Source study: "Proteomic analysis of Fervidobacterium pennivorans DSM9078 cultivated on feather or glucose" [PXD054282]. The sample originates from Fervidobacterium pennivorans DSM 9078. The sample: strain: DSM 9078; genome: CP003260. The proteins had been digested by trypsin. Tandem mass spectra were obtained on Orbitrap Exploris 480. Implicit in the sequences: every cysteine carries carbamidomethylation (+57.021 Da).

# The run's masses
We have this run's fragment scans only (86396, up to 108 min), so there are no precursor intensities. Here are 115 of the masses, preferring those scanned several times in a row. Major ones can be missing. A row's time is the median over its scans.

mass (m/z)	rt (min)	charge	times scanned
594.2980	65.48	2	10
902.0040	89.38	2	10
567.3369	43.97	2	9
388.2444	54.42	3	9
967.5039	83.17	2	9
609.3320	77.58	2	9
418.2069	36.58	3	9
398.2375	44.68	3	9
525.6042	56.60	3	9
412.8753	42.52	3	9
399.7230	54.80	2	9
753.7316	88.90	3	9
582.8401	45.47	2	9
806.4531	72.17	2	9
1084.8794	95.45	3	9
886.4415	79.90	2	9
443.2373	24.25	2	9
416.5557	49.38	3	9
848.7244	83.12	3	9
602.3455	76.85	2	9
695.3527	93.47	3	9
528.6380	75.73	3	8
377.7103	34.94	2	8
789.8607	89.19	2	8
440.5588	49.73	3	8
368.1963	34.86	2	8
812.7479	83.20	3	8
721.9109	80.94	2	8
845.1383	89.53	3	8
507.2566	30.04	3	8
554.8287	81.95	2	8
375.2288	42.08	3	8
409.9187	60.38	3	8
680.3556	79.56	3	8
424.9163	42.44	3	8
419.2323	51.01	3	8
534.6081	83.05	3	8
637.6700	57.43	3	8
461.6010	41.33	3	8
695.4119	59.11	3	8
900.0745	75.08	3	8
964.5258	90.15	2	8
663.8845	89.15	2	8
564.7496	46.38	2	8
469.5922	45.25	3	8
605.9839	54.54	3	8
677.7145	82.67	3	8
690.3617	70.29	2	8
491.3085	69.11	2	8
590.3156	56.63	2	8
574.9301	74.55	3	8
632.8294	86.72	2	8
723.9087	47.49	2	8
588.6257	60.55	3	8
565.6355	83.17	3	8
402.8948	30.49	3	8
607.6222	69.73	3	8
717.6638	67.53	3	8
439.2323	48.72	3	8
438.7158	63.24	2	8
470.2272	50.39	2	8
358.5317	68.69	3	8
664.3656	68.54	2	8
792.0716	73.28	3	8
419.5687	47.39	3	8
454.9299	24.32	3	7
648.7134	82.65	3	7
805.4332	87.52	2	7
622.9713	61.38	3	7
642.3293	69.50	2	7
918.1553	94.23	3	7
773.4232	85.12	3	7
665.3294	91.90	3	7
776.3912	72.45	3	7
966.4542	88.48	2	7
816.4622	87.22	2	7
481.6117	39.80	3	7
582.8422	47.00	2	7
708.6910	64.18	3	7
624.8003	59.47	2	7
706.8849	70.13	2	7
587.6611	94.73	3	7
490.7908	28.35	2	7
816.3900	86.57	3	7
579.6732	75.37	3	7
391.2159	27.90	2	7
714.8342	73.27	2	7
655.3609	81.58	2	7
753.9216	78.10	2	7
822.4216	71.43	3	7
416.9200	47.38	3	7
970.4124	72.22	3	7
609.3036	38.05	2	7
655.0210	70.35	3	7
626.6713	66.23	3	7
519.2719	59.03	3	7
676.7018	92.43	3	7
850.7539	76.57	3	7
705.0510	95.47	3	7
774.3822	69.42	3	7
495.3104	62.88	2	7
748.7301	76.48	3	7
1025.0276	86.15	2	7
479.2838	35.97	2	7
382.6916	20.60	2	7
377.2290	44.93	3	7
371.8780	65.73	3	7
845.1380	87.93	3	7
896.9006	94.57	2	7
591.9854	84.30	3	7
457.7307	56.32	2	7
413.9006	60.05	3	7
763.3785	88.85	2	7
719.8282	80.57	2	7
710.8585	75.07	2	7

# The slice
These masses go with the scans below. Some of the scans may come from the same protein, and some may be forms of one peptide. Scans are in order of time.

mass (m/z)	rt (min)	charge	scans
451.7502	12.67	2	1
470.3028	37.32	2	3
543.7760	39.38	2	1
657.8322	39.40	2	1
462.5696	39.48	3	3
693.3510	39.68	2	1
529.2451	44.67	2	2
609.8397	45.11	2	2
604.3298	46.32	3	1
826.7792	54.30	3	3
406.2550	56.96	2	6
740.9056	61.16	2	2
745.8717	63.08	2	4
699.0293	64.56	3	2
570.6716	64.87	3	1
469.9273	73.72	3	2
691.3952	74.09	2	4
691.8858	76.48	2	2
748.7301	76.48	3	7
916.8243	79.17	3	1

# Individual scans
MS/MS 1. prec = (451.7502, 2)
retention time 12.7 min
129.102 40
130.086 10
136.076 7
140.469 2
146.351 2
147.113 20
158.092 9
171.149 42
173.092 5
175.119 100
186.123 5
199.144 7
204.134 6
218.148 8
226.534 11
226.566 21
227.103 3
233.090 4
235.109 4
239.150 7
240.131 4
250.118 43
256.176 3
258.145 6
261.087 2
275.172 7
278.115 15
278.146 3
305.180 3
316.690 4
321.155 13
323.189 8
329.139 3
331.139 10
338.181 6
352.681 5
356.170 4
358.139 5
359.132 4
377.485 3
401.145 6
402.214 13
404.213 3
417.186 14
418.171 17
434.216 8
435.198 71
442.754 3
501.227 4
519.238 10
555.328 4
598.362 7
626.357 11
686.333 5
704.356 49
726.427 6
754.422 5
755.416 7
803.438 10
Peptide: VVGKDEAGK
Confidence in the match: 99%
Competing matches: none
Interpreted peaks:
mz,ion
147.113,y1
204.134,y2
275.172,y3
404.213,y4
519.238,y5
704.356,y7
352.681,y7++
402.214,y8++
199.144,b2
129.102,y1-H2O
130.086,y1-NH3
186.123,y2-H2O
258.145,y3-NH3
501.227,y5-H2O
171.149,a2

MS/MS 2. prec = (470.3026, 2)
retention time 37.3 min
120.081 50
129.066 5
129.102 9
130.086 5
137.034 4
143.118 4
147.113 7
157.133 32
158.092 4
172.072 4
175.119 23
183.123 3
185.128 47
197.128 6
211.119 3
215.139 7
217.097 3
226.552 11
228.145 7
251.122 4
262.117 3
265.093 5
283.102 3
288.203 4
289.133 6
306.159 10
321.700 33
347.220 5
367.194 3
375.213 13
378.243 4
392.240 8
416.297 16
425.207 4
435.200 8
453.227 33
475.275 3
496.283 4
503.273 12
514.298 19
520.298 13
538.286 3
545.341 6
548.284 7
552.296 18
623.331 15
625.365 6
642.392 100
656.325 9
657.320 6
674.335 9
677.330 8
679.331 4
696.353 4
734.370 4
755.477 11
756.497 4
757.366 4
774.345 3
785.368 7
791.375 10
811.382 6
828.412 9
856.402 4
Peptide: ALIPEIRK
Confidence in the match: 99%
Competing matches: none
Interpreted peaks:
mz,ion
147.113,y1
416.297,y3
545.341,y4
642.392,y5
321.700,y5++
755.477,y6
378.243,y6++
185.128,b2
129.102,y1-H2O
130.086,y1-NH3
625.365,y5-NH3
157.133,a2
Looks chimeric with: FNELMER, charge 2, m/z 469.72; its peaks: y1 175.119, b2 262.117, y3 435.200, y4 548.284, y5 677.330, y6 791.375

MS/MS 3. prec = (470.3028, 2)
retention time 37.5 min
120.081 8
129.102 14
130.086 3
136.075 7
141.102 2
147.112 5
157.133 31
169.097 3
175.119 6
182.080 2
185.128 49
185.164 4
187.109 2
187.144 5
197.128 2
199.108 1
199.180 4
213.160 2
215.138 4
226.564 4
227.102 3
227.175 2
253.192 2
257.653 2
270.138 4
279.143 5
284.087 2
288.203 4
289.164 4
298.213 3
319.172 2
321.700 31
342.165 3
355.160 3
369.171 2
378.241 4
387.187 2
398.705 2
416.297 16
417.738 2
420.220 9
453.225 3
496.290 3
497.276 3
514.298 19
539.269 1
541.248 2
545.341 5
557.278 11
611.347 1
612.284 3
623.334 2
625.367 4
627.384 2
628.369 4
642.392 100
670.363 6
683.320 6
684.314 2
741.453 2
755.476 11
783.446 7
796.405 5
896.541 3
Same precursor as scan 2 and at about the same time. Shared peaks include that scan's b2, y1, y3, y4, y5, y5++, y6 and y6++.
Peptide: ALIPEIRK
Confidence in the match: 99%
Competing matches: none
Interpreted peaks:
mz,ion
147.112,y1
416.297,y3
545.341,y4
642.392,y5
321.700,y5++
755.476,y6
378.241,y6++
185.128,b2
298.213,b3
129.102,y1-H2O
130.086,y1-NH3
625.367,y5-NH3
157.133,a2
199.108,int PE-CO
199.180,int LI-CO
227.102,int PE
227.175,int LI
496.290,int PEIR
Looks chimeric with: KGDITILIHTGSR, charge 3, m/z 470.94; its peaks: y1 175.119, y3 319.172, y4 420.220, y5 557.278, b6 628.369, y6 670.363, b7 741.453, y7 783.446

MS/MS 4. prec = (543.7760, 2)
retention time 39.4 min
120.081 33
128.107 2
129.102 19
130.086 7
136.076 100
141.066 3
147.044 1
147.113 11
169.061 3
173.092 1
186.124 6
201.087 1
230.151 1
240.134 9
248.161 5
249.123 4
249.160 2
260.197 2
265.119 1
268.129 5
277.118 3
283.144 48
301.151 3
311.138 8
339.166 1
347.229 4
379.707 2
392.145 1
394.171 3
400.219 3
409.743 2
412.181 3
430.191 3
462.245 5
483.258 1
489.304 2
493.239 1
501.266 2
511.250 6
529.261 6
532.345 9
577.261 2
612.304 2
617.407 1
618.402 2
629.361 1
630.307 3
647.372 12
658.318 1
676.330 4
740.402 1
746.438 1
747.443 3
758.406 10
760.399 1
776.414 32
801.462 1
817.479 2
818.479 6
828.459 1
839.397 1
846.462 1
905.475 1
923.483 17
Peptide: YFEDGKVTK
Confidence in the match: 99%
Competing matches: none
Interpreted peaks:
mz,ion
147.113,y1
248.161,y2
347.229,y3
532.345,y5
647.372,y6
776.414,y7
923.483,y8
462.245,y8++
311.138,b2
839.397,b7
129.102,y1-H2O
130.086,y1-NH3
230.151,y2-H2O
629.361,y6-H2O
758.406,y7-H2O
379.707,y7-H2O++
905.475,y8-H2O
283.144,a2
186.124,int GK
249.123,int FE-CO
277.118,int FE
301.151,int DGK
392.145,int FED
400.219,int DGKV
430.191,int EDGK
120.081,imm(F)
136.076,imm(Y)

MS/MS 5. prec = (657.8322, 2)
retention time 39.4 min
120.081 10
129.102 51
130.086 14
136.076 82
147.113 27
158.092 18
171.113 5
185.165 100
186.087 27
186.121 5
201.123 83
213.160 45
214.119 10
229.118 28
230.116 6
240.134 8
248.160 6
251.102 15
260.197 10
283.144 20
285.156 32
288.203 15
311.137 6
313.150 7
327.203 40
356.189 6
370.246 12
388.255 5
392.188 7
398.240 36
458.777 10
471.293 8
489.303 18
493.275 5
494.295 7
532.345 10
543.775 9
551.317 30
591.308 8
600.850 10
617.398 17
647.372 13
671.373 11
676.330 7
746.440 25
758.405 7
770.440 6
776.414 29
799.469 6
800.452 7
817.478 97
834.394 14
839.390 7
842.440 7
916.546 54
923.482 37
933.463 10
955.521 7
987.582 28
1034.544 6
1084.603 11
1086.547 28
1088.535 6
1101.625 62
Compared with scan 4, this peptide measures about 228.11 Da heavier. Recurring here: scan 4's y1, y2, y5, y6, y7 and y8.
Peptide: DIYFEDGKVTK
Confidence in the match: 99%
Competing matches: none
Interpreted peaks:
mz,ion
147.113,y1
248.160,y2
532.345,y5
647.372,y6
776.414,y7
923.482,y8
1086.547,y9
543.775,y9++
229.118,b2
129.102,y1-H2O
130.086,y1-NH3
758.405,y7-H2O
591.308,y10-H2O++
201.123,a2
120.081,imm(F)
136.076,imm(Y)

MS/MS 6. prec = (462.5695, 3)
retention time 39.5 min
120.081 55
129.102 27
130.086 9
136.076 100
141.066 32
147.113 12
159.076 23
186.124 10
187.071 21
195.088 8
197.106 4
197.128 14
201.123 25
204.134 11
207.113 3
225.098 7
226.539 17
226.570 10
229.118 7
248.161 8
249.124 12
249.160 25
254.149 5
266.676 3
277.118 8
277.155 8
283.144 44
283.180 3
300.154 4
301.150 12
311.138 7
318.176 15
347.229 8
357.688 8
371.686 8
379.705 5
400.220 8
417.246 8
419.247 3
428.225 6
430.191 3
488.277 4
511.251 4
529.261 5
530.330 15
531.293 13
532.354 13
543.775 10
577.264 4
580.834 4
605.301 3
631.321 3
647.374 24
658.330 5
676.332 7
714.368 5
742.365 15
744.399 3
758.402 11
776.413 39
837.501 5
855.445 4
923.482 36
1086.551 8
Relative to scan 5, this peptide measures about 71.04 Da heavier. Shared peaks include that scan's y1, y2, y5, y6, y7, y8, y9 and y9++. Shifted by that mass: that scan's b2 to 300.154 (b3 here).
Peptide: ADIYFEDGKVTK
Confidence in the match: 99%
Competing matches: none
Interpreted peaks:
mz,ion
147.113,y1
248.161,y2
347.229,y3
532.354,y5
266.676,y5++
647.374,y6
776.413,y7
923.482,y8
1086.551,y9
543.775,y9++
187.071,b2
300.154,b3
129.102,y1-H2O
130.086,y1-NH3
758.402,y7-H2O
379.705,y7-H2O++
159.076,a2
186.124,int GK
201.123,int VT
229.118,int DI
249.124,int FE-CO
249.160,int IY-CO
277.118,int FE
277.155,int IY
283.144,int YF-CO
301.150,int DGK
311.138,int YF
400.220,int DGKV
430.191,int EDGK
120.081,imm(F)
136.076,imm(Y)

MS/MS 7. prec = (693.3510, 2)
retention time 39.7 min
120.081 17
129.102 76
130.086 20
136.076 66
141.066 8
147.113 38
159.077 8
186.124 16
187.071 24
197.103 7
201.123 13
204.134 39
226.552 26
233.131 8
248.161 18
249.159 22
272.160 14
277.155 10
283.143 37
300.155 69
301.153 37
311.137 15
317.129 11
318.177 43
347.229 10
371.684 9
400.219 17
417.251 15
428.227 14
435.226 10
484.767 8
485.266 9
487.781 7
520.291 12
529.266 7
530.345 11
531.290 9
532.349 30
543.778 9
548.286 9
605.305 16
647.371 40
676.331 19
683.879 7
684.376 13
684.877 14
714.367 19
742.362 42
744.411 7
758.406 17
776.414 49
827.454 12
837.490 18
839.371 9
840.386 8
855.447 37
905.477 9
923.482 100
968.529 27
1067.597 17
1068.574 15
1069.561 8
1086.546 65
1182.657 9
Same neutral mass as scan 6, in a different charge state and at about the same time. The peaks in common include that scan's y2, y3, y5, y6, y7, y8, y9 and y9++.
Peptide: ADIYFEDGKVTK
Confidence in the match: 99%
Competing matches: none
Interpreted peaks:
mz,ion
147.113,y1
248.161,y2
347.229,y3
532.349,y5
647.371,y6
776.414,y7
923.482,y8
1086.546,y9
543.778,y9++
187.071,b2
300.155,b3
129.102,y1-H2O
130.086,y1-NH3
758.406,y7-H2O
905.477,y8-H2O
159.077,a2
272.160,a3
186.124,int GK
201.123,int VT
249.159,int IY-CO
277.155,int IY
283.143,int YF-CO
301.153,int DGK
311.137,int YF
400.219,int DGKV
120.081,imm(F)
136.076,imm(Y)

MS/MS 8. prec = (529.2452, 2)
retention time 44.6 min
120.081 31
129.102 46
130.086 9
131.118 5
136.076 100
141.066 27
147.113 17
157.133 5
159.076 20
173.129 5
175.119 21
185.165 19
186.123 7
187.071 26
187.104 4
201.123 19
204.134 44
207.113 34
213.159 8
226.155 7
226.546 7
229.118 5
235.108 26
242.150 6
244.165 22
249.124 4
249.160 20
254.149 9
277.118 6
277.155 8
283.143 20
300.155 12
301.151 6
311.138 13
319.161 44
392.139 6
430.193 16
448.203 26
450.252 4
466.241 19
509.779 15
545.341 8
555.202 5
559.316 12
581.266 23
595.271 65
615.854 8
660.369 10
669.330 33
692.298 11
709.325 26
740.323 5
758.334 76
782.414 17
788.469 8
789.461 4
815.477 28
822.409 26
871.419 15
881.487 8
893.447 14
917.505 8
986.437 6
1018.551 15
Against scan 6, this peptide measures about 328.21 Da lighter. Shared peaks include that scan's b2, b3 and y1. Moved by the same mass: scan 6's y6 to 319.161 (y3 here), y7 to 448.203 (y4 here), y8 to 595.271 (y5 here), y9 to 758.334 (y6 here).
Peptide: ADIYFEDGK
Confidence in the match: 99%
Competing matches: none
Interpreted peaks:
mz,ion
147.113,y1
204.134,y2
319.161,y3
448.203,y4
595.271,y5
758.334,y6
871.419,y7
986.437,y8
187.071,b2
300.155,b3
129.102,y1-H2O
130.086,y1-NH3
186.123,y2-H2O
301.151,y3-H2O
430.193,y4-H2O
740.323,y6-H2O
159.076,a2
201.123,int DI-CO
229.118,int DI
249.124,int FE-CO
249.160,int IY-CO
277.118,int FE
277.155,int IY
283.143,int YF-CO
311.138,int YF
120.081,imm(F)
136.076,imm(Y)
Looks chimeric with: YALQDSGFR, charge 2, m/z 528.76; its peaks: y1 175.119, b2 235.108, y4 466.241, y5 581.266, y6 709.325, y7 822.409, y8 893.447

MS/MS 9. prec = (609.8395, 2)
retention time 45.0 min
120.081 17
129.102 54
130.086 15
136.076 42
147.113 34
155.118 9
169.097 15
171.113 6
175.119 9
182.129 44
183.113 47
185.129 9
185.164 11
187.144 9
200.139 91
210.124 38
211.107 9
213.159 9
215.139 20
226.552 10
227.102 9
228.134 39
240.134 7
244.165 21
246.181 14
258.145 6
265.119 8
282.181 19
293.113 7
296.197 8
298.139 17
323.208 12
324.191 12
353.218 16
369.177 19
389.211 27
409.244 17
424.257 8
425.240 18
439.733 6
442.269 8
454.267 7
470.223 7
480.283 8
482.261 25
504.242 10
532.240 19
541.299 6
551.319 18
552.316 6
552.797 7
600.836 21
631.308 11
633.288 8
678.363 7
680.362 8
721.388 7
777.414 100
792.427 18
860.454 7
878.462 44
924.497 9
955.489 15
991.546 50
Peptide: QVITPEAAYVK
Confidence in the match: 99%
Competing matches: none
Interpreted peaks:
mz,ion
147.113,y1
246.181,y2
409.244,y3
480.283,y4
551.319,y5
680.362,y6
777.414,y7
389.211,y7++
878.462,y8
439.733,y8++
991.546,y9
228.134,b2
442.269,b4
129.102,y1-H2O
130.086,y1-NH3
860.454,y8-H2O
210.124,b2-H2O
211.107,b2-NH3
323.208,b3-H2O
324.191,b3-NH3
424.257,b4-H2O
425.240,b4-NH3
721.388,b7-H2O
792.427,b8-H2O
955.489,b9-H2O
200.139,a2
600.836,precursor-H2O++
185.164,int VI-CO
187.144,int IT-CO
213.159,int VI
215.139,int IT
227.102,int PE
298.139,int PEA
369.177,int PEAA
532.240,int PEAAY
631.308,int PEAAYV
136.076,imm(Y)

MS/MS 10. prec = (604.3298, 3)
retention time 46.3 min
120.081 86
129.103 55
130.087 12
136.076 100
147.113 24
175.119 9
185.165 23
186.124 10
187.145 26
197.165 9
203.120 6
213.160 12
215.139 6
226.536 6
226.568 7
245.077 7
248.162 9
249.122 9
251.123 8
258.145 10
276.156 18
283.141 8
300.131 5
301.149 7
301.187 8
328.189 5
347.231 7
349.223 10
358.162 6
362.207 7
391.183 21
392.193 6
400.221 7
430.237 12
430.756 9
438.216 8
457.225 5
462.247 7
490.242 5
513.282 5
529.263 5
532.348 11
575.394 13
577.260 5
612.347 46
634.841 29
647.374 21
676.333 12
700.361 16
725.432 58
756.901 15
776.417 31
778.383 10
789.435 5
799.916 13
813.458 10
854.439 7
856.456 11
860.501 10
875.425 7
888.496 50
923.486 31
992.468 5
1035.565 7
Relative to scan 7, the neutral mass is about 425.28 Da heavier. The peaks in common include that scan's y1, y2, y3, y5, y6, y7 and y8. Shifted by that mass: scan 7's b2 to 612.347 (b6 here), b3 to 725.432 (b7 here).
Peptide: VLGRADIYFEDGKVTK
Confidence in the match: 99%
Competing matches: none
Interpreted peaks:
mz,ion
147.113,y1
248.162,y2
347.231,y3
532.348,y5
647.374,y6
776.417,y7
923.486,y8
462.247,y8++
799.916,y14++
856.456,y15++
213.160,b2
612.347,b6
725.432,b7
888.496,b8
1035.565,b9
129.103,y1-H2O
130.087,y1-NH3
185.165,a2
860.501,a8
186.124,int GK
245.077,int ED
400.221,int DGKV
120.081,imm(F)
136.076,imm(Y)

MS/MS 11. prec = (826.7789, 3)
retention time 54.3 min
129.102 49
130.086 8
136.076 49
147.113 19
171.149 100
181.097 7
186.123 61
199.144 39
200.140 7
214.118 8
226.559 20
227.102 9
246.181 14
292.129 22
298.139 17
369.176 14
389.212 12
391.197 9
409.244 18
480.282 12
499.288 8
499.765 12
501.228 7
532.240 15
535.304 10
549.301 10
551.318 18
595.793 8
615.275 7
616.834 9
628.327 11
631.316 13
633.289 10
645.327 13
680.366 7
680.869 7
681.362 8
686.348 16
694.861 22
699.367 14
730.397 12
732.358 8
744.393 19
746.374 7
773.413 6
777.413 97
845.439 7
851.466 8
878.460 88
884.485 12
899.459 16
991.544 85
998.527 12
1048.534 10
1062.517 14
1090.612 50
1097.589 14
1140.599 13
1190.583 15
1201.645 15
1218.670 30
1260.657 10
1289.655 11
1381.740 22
Compared with scan 9, the neutral mass is about 1259.65 Da heavier. The peaks in common include scan 9's y3, y4, y5, y6, y7, y7++, y8 and y9.
Peptide: VVGKDEAGKNVYQVITPEAAYVK
Confidence in the match: 99%
Competing matches: none
Interpreted peaks:
mz,ion
147.113,y1
246.181,y2
409.244,y3
480.282,y4
551.318,y5
680.366,y6
777.413,y7
389.212,y7++
878.460,y8
991.544,y9
1090.612,y10
1218.670,y11
1381.740,y12
1140.599,y21++
199.144,b2
499.288,b5
628.327,b6
699.367,b7
884.485,b9
998.527,b10
499.765,b10++
1097.589,b11
549.301,b11++
1260.657,b12
694.861,b13++
744.393,b14++
851.466,b16++
129.102,y1-H2O
130.086,y1-NH3
1201.645,y11-NH3
681.362,b7-H2O
686.348,b13-NH3++
171.149,a2
186.123,int GK
214.118,int NV
227.102,int PE
292.129,int YQ
298.139,int PEA
369.176,int PEAA
391.197,int VYQ
532.240,int PEAAY
136.076,imm(Y)

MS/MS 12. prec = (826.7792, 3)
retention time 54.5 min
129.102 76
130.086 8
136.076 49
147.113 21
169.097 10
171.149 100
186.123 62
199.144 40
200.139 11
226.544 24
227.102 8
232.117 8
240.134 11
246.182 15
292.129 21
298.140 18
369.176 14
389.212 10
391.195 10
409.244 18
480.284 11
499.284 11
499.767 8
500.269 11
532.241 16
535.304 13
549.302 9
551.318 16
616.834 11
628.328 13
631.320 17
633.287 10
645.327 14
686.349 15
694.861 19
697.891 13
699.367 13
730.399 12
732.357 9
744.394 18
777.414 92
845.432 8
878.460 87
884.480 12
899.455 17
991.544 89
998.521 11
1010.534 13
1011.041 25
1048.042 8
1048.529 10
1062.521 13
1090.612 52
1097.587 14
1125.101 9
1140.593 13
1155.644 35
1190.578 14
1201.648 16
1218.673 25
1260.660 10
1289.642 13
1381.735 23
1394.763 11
Same precursor as scan 11 and at about the same time. The peaks in common include scan 11's y7, y7++, y8, y9, y10, y11, y12 and y21++.
Peptide: VVGKDEAGKNVYQVITPEAAYVK
Confidence in the match: 99%
Competing matches: none
Interpreted peaks:
mz,ion
147.113,y1
246.182,y2
409.244,y3
480.284,y4
551.318,y5
777.414,y7
389.212,y7++
878.460,y8
991.544,y9
1090.612,y10
1218.673,y11
1381.735,y12
1048.042,y19++
1140.593,y21++
199.144,b2
499.284,b5
628.328,b6
699.367,b7
884.480,b9
998.521,b10
499.767,b10++
1097.587,b11
549.302,b11++
1260.660,b12
694.861,b13++
744.394,b14++
129.102,y1-H2O
130.086,y1-NH3
1201.648,y11-NH3
686.349,b13-NH3++
171.149,a2
186.123,int GK
227.102,int PE
292.129,int YQ
298.140,int PEA
369.176,int PEAA
391.195,int VYQ
532.241,int PEAAY
136.076,imm(Y)

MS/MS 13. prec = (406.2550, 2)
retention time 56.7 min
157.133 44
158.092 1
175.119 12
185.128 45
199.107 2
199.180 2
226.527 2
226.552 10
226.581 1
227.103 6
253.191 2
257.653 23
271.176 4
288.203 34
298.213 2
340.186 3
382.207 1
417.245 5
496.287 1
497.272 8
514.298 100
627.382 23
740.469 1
Relative to scan 2, the neutral mass is about 128.10 Da lighter. The peaks in common include that scan's b2. Moved by the same mass, divided by the ion's charge: that scan's y3 to 288.203 (y2 here), y4 to 417.245 (y3 here), y5 to 514.298 (y4 here), y5++ to 257.653 (y4++ here), y6 to 627.382 (y5 here).
Peptide: ALIPEIR
Confidence in the match: 99%
Competing matches: none
Interpreted peaks:
mz,ion
175.119,y1
288.203,y2
417.245,y3
514.298,y4
257.653,y4++
627.382,y5
740.469,y6
185.128,b2
298.213,b3
158.092,y1-NH3
271.176,y2-NH3
496.287,y4-H2O
497.272,y4-NH3
157.133,a2
199.107,int PE-CO
227.103,int PE
340.186,int IPE

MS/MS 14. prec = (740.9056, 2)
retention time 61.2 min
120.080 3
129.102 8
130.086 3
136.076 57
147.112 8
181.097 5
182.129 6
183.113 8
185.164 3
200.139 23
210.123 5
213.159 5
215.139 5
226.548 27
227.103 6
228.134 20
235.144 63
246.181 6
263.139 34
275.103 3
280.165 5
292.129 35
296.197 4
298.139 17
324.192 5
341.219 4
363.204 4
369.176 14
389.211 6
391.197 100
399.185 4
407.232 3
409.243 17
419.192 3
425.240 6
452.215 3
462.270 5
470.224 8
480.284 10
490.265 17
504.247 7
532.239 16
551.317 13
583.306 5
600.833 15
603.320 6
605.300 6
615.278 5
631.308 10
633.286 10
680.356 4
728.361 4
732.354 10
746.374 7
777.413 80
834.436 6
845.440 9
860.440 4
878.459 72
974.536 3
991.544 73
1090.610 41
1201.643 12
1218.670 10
Compared with scan 9, the neutral mass is about 262.13 Da heavier. Recurring here: that scan's y3, y4, y5, y6, y7, y7++, y8 and y9. Shifted by that mass: scan 9's b2 to 490.265 (b4 here).
Peptide: VYQVITPEAAYVK
Confidence in the match: 99%
Competing matches: none
Interpreted peaks:
mz,ion
147.112,y1
246.181,y2
409.243,y3
480.284,y4
551.317,y5
680.356,y6
777.413,y7
389.211,y7++
878.459,y8
991.544,y9
1090.610,y10
1218.670,y11
263.139,b2
391.197,b3
490.265,b4
129.102,y1-H2O
130.086,y1-NH3
462.270,y4-H2O
1201.643,y11-NH3
600.833,y11-H2O++
235.144,a2
363.204,a3
185.164,int VI-CO
200.139,int QV-CO
213.159,int VI
215.139,int IT
227.103,int PE
228.134,int QV
292.129,int YQ
298.139,int PEA
341.219,int QVI
369.176,int PEAA
399.185,int TPEA
532.239,int PEAAY
631.308,int PEAAYV
136.076,imm(Y)

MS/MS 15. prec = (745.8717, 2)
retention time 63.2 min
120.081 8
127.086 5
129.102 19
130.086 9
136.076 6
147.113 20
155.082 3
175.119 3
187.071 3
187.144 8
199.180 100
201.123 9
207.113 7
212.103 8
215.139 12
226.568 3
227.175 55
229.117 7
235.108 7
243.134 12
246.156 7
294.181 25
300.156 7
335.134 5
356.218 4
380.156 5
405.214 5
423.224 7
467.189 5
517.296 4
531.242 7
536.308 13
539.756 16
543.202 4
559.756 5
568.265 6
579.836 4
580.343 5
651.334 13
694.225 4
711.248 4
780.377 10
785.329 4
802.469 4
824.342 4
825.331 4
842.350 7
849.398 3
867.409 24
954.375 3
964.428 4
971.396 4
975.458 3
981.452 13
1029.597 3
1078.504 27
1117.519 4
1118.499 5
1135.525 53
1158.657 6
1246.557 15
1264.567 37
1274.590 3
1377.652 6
Peptide: ILEGPNSEDLEFK
Confidence in the match: 99%
Competing matches: none
Interpreted peaks:
mz,ion
147.113,y1
294.181,y2
423.224,y3
536.308,y4
651.334,y5
780.377,y6
867.409,y7
981.452,y8
1078.504,y9
539.756,y9++
1135.525,y10
568.265,y10++
1264.567,y11
1377.652,y12
227.175,b2
356.218,b3
129.102,y1-H2O
130.086,y1-NH3
405.214,y3-H2O
849.398,y7-H2O
964.428,y8-NH3
531.242,y9-NH3++
1117.519,y10-H2O
1118.499,y10-NH3
559.756,y10-NH3++
1246.557,y11-H2O
199.180,a2
127.086,int GP-CO
155.082,int GP
187.071,int EG
201.123,int DL-CO
212.103,int PN
215.139,int LE-CO
229.117,int DL
243.134,int LE
300.156,int LEG
543.202,int PNSED
120.081,imm(F)

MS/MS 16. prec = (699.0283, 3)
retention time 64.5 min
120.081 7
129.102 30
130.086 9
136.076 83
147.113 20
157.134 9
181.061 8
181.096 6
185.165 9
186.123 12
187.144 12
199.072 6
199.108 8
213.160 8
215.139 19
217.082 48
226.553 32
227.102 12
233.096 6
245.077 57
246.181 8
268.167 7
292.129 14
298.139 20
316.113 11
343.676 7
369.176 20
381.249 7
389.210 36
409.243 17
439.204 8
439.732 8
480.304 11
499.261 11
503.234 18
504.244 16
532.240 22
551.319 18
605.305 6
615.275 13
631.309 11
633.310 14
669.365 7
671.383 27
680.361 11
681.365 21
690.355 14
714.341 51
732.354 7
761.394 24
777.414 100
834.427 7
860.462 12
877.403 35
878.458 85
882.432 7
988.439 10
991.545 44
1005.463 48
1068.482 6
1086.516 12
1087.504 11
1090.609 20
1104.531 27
Against scan 11, the neutral mass is about 383.25 Da lighter. The peaks in common include that scan's y3, y5, y6, y7, y7++, y8, y9 and y10. Moved by the same mass: scan 11's b6 to 245.077 (b2 here), b7 to 316.113 (b3 here), b10 to 615.275 (b6 here), b11 to 714.341 (b7 here), b12 to 877.403 (b8 here).
Peptide: DEAGKNVYQVITPEAAYVK
Confidence in the match: 99%
Competing matches: none
Interpreted peaks:
mz,ion
147.113,y1
246.181,y2
409.243,y3
551.319,y5
680.361,y6
777.414,y7
389.210,y7++
878.458,y8
439.732,y8++
991.545,y9
1090.609,y10
245.077,b2
316.113,b3
615.275,b6
714.341,b7
877.403,b8
439.204,b8++
1005.463,b9
503.234,b9++
1104.531,b10
129.102,y1-H2O
130.086,y1-NH3
988.439,b9-NH3
1086.516,b10-H2O
1087.504,b10-NH3
217.082,a2
181.096,int TP-H2O
185.165,int VI-CO
186.123,int GK
187.144,int IT-CO
199.108,int TP
213.160,int VI
215.139,int IT
227.102,int PE
292.129,int YQ
298.139,int PEA
369.176,int PEAA
532.240,int PEAAY
631.309,int PEAAYV
136.076,imm(Y)

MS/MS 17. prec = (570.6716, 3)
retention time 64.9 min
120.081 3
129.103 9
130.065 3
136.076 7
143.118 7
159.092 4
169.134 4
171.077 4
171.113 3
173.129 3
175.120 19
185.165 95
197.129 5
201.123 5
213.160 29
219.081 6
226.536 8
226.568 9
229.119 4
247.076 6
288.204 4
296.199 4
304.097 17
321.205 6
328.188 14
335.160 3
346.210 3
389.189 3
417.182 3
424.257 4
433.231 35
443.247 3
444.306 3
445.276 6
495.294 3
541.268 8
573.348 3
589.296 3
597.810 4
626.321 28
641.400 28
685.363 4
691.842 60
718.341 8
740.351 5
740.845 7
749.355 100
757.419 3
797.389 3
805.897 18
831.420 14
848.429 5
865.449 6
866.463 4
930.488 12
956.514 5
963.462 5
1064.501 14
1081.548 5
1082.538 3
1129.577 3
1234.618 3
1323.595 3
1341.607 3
Peptide: VTKIEWQAIPVVQAK
Confidence in the match: 90%
Competing matches: none
Interpreted peaks:
mz,ion
346.210,y3
445.276,y4
641.400,y6
321.205,y6++
201.123,b2
757.419,b6
443.247,b7++
956.514,b8
129.103,y1-H2O
173.129,a2
159.092,imm(W)
Looks chimeric with: VIDMGITDYEELRR, charge 3, m/z 570.62; its peaks: y1 175.120, b2 213.160, b3 328.188, y3 444.306, y4 573.348, y6 865.449

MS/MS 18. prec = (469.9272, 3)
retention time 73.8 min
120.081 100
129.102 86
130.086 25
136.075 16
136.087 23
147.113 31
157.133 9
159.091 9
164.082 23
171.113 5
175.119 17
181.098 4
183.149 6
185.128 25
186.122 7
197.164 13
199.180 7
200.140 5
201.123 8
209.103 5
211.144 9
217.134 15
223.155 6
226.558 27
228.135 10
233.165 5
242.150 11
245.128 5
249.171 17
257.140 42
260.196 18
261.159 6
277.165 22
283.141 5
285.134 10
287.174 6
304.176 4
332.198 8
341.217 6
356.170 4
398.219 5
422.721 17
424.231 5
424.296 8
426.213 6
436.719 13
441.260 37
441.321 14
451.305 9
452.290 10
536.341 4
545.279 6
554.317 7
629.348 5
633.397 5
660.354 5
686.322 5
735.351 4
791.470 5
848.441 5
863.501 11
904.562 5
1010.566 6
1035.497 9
Peptide: DGKPFFT[Dehydrated]PYIIK
Confidence in the match: 85%
Competing matches: none
Interpreted peaks:
mz,ion
147.113,y1
260.196,y2
536.341,y4
633.397,y5
863.501,y7
1010.566,y8
554.317,y9++
545.279,b5
436.719,b8++
1035.497,b9
129.102,y1-H2O
130.086,y1-NH3
283.141,b3-H2O
735.351,int PFFT[Dehydrated]PY
120.081,imm(F)
136.075,imm(Y)

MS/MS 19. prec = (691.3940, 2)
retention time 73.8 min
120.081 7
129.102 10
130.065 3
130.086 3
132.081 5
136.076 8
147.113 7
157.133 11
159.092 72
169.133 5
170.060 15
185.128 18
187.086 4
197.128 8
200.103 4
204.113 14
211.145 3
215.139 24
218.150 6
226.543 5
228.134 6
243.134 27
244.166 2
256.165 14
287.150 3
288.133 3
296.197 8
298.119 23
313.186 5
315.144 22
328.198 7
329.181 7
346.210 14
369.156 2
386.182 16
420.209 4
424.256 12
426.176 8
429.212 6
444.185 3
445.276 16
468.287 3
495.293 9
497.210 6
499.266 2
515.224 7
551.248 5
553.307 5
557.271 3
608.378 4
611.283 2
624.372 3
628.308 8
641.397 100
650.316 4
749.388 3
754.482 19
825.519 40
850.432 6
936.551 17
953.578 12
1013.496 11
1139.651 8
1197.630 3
Against scan 17, the neutral mass is about 328.22 Da lighter. The peaks in common include that scan's y3, y4 and y6. Moved by the same mass: that scan's b8 to 628.308 (b5 here).
Peptide: IEWQAIPVVQAK
Confidence in the match: 99%
Competing matches: none
Interpreted peaks:
mz,ion
147.113,y1
218.150,y2
346.210,y3
445.276,y4
641.397,y6
754.482,y7
825.519,y8
953.578,y9
1139.651,y10
243.134,b2
429.212,b3
557.271,b4
628.308,b5
129.102,y1-H2O
130.086,y1-NH3
328.198,y3-H2O
329.181,y3-NH3
624.372,y6-NH3
936.551,y9-NH3
611.283,b5-NH3
215.139,a2
169.133,int PV-CO
197.128,int PV
200.103,int QA
211.145,int IP
228.134,int VQ
287.150,int WQ-CO
296.197,int PVV
313.186,int QAI
315.144,int WQ
386.182,int WQA
424.256,int PVVQ
426.176,int EWQ-H2O
444.185,int EWQ
495.293,int PVVQA
499.266,int WQAI
515.224,int EWQA
159.092,imm(W)
Looks chimeric with: IAAIYTVVMGSEK, charge 2, m/z 691.37; its peaks: b2 185.128, b3 256.165, y4 420.209, y5 551.248, y6 650.316, y7 749.388, y8 850.432, y9 1013.496

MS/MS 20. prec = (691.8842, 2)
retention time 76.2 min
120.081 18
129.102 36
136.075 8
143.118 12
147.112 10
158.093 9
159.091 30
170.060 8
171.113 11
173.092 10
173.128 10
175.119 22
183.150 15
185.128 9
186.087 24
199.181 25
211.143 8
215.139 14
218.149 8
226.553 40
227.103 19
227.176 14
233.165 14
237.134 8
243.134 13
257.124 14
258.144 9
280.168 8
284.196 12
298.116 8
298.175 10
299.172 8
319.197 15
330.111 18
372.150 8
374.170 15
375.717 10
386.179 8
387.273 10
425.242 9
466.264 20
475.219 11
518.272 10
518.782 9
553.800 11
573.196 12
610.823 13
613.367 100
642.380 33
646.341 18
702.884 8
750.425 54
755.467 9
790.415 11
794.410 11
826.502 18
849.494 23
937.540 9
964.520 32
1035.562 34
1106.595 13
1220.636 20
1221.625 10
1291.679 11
Compared with scan 19, this peptide measures about 0.98 Da heavier. Recurring here: that scan's b2, y1 and y2. Shifted by that mass: that scan's y6 to 642.380, y7 to 755.467, y8 to 826.502.
Peptide: IEWQAIPVVQ[Deamidated]AK
Confidence in the match: 70%
Competing matches: none
Interpreted peaks:
mz,ion
147.112,y1
218.149,y2
642.380,y6
755.467,y7
826.502,y8
243.134,b2
129.102,y1-H2O
937.540,y9-NH3
215.139,a2
159.091,imm(W)

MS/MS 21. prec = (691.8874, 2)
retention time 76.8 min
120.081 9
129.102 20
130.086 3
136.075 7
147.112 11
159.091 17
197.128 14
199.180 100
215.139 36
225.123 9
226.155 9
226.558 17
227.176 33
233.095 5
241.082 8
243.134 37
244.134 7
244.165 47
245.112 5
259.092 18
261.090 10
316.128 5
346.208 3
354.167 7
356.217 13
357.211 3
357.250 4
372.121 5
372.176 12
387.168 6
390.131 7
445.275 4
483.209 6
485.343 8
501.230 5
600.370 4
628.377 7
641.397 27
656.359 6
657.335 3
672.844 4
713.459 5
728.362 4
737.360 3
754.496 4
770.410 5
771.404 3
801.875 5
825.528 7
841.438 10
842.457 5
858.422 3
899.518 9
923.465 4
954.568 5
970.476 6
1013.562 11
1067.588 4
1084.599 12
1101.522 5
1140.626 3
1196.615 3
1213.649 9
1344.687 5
Compared with scan 19, this peptide measures about 0.99 Da heavier. Recurring here: that scan's b2, y1, y3, y4, y6, y7 and y8. Shifted by that mass: scan 19's y9 to 954.568, y10 to 1140.626.
Peptide: IEWQ[Deamidated]AIPVVQAK
Confidence in the match: 99%
Competing matches: none
Interpreted peaks:
mz,ion
147.112,y1
346.208,y3
445.275,y4
641.397,y6
754.496,y7
825.528,y8
954.568,y9
1140.626,y10
243.134,b2
129.102,y1-H2O
130.086,y1-NH3
225.123,b2-H2O
215.139,a2
387.168,int WQ[Deamidated]A
159.091,imm(W)

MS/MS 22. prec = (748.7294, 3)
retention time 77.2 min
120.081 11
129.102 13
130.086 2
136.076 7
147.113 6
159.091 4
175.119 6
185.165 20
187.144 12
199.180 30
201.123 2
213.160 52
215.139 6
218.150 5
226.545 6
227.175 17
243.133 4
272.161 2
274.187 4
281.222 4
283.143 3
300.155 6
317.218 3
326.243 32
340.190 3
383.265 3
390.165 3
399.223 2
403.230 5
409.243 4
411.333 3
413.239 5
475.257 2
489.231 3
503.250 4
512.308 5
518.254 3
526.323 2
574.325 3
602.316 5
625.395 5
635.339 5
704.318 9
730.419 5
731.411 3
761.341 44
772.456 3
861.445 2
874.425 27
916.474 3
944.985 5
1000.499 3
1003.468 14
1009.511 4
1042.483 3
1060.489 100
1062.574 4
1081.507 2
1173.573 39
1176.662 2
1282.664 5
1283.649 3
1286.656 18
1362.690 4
Relative to scan 15, this peptide measures about 753.44 Da heavier. The peaks in common include scan 15's b2 and y1. Moved by the same mass, divided by the ion's charge: that scan's y3 to 1176.662 (y10 here), y9++ to 916.474 (y16++ here), y10++ to 944.985 (y17++ here).
Peptide: ILEGPNSEDLEFKNVIEVAK
Confidence in the match: 90%
Competing matches: none
Interpreted peaks:
mz,ion
147.113,y1
218.150,y2
317.218,y3
772.456,y7
1176.662,y10
916.474,y16++
944.985,y17++
1009.511,y18++
227.175,b2
413.239,b4
129.102,y1-H2O
130.086,y1-NH3
201.123,y2-NH3
1000.499,y18-H2O++
199.180,a2
120.081,imm(F)

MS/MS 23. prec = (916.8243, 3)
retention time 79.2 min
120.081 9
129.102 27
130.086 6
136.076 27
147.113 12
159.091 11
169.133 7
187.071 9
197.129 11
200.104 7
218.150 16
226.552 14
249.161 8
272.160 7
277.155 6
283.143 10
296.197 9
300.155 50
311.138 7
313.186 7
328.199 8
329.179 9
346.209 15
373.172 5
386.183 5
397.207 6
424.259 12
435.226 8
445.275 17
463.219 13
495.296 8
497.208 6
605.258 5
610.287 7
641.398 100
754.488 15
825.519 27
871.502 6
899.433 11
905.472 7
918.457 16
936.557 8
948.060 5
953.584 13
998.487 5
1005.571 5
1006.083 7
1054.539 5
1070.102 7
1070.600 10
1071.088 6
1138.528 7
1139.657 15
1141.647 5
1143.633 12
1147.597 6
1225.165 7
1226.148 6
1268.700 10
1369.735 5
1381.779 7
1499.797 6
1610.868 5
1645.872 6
Compared with scan 17, the neutral mass is about 1038.46 Da heavier. Shared peaks include that scan's y3, y4 and y6.
Peptide: ADIYFEDGKVTKIEWQAIPVVQAK
Confidence in the match: 99%
Competing matches: none
Interpreted peaks:
mz,ion
147.113,y1
218.150,y2
346.209,y3
445.275,y4
641.398,y6
754.488,y7
825.519,y8
953.584,y9
1139.657,y10
1268.700,y11
1381.779,y12
948.060,y17++
1005.571,y18++
1070.102,y19++
1143.633,y20++
1225.165,y21++
187.071,b2
300.155,b3
463.219,b4
610.287,b5
1054.539,b18++
129.102,y1-H2O
130.086,y1-NH3
328.199,y3-H2O
329.179,y3-NH3
936.557,y9-NH3
272.160,a3
435.226,a4
169.133,int PV-CO
197.129,int PV
200.104,int QA
249.161,int IY-CO
277.155,int IY
283.143,int YF-CO
296.197,int PVV
311.138,int YF
313.186,int QAI
386.183,int WQA
424.259,int PVVQ
495.296,int PVVQA
120.081,imm(F)
136.076,imm(Y)
159.091,imm(W)
1070.600,y19++ M+1

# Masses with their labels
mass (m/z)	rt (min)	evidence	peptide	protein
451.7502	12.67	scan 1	VVGKDEAGK	5'-nucleotidase/2',3'-cyclic phosphodiesterase-like hydrolase (H9UBY3)
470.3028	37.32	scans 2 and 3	ALIPEIRK	5'-nucleotidase/2',3'-cyclic phosphodiesterase-like hydrolase (H9UBY3)
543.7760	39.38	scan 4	YFEDGKVTK	5'-nucleotidase/2',3'-cyclic phosphodiesterase-like hydrolase (H9UBY3)
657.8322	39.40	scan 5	DIYFEDGKVTK	5'-nucleotidase/2',3'-cyclic phosphodiesterase-like hydrolase (H9UBY3)
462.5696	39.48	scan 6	ADIYFEDGKVTK	5'-nucleotidase/2',3'-cyclic phosphodiesterase-like hydrolase (H9UBY3)
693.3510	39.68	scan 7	ADIYFEDGKVTK	5'-nucleotidase/2',3'-cyclic phosphodiesterase-like hydrolase (H9UBY3)
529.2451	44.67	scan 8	ADIYFEDGK	5'-nucleotidase/2',3'-cyclic phosphodiesterase-like hydrolase (H9UBY3)
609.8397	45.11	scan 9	QVITPEAAYVK	5'-nucleotidase/2',3'-cyclic phosphodiesterase-like hydrolase (H9UBY3)
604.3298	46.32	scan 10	VLGRADIYFEDGKVTK	5'-nucleotidase/2',3'-cyclic phosphodiesterase-like hydrolase (H9UBY3)
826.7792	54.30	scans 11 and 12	VVGKDEAGKNVYQVITPEAAYVK	5'-nucleotidase/2',3'-cyclic phosphodiesterase-like hydrolase (H9UBY3)
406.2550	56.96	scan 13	ALIPEIR	5'-nucleotidase/2',3'-cyclic phosphodiesterase-like hydrolase (H9UBY3)
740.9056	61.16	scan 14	VYQVITPEAAYVK	5'-nucleotidase/2',3'-cyclic phosphodiesterase-like hydrolase (H9UBY3)
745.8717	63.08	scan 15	ILEGPNSEDLEFK	5'-nucleotidase/2',3'-cyclic phosphodiesterase-like hydrolase (H9UBY3)
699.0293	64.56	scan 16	DEAGKNVYQVITPEAAYVK	5'-nucleotidase/2',3'-cyclic phosphodiesterase-like hydrolase (H9UBY3)
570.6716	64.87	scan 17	VTKIEWQAIPVVQAK	5'-nucleotidase/2',3'-cyclic phosphodiesterase-like hydrolase (H9UBY3)
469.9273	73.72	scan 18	DGKPFFT[Dehydrated]PYIIK	5'-nucleotidase/2',3'-cyclic phosphodiesterase-like hydrolase (H9UBY3)
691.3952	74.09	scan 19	IEWQAIPVVQAK	5'-nucleotidase/2',3'-cyclic phosphodiesterase-like hydrolase (H9UBY3)
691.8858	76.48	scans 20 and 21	IEWQ[Deamidated]AIPVVQAK	5'-nucleotidase/2',3'-cyclic phosphodiesterase-like hydrolase (H9UBY3)
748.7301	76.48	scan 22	ILEGPNSEDLEFKNVIEVAK	5'-nucleotidase/2',3'-cyclic phosphodiesterase-like hydrolase (H9UBY3)
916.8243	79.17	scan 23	ADIYFEDGKVTKIEWQAIPVVQAK	5'-nucleotidase/2',3'-cyclic phosphodiesterase-like hydrolase (H9UBY3)

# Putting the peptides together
- Scans 1, 2, 3, 4, 5, 6, 7, 8, 9, 10, 11, 12, 13, 14, 15, 16, 17, 18, 19, 21, 22 and 23: 18 peptides of 5'-nucleotidase/2',3'-cyclic phosphodiesterase-like hydrolase (Ferpe_0915, H9UBY3). These scans cover residues 132-143, 162-189 and 255-305 of its 508 residues. Scan 20 may belong here too.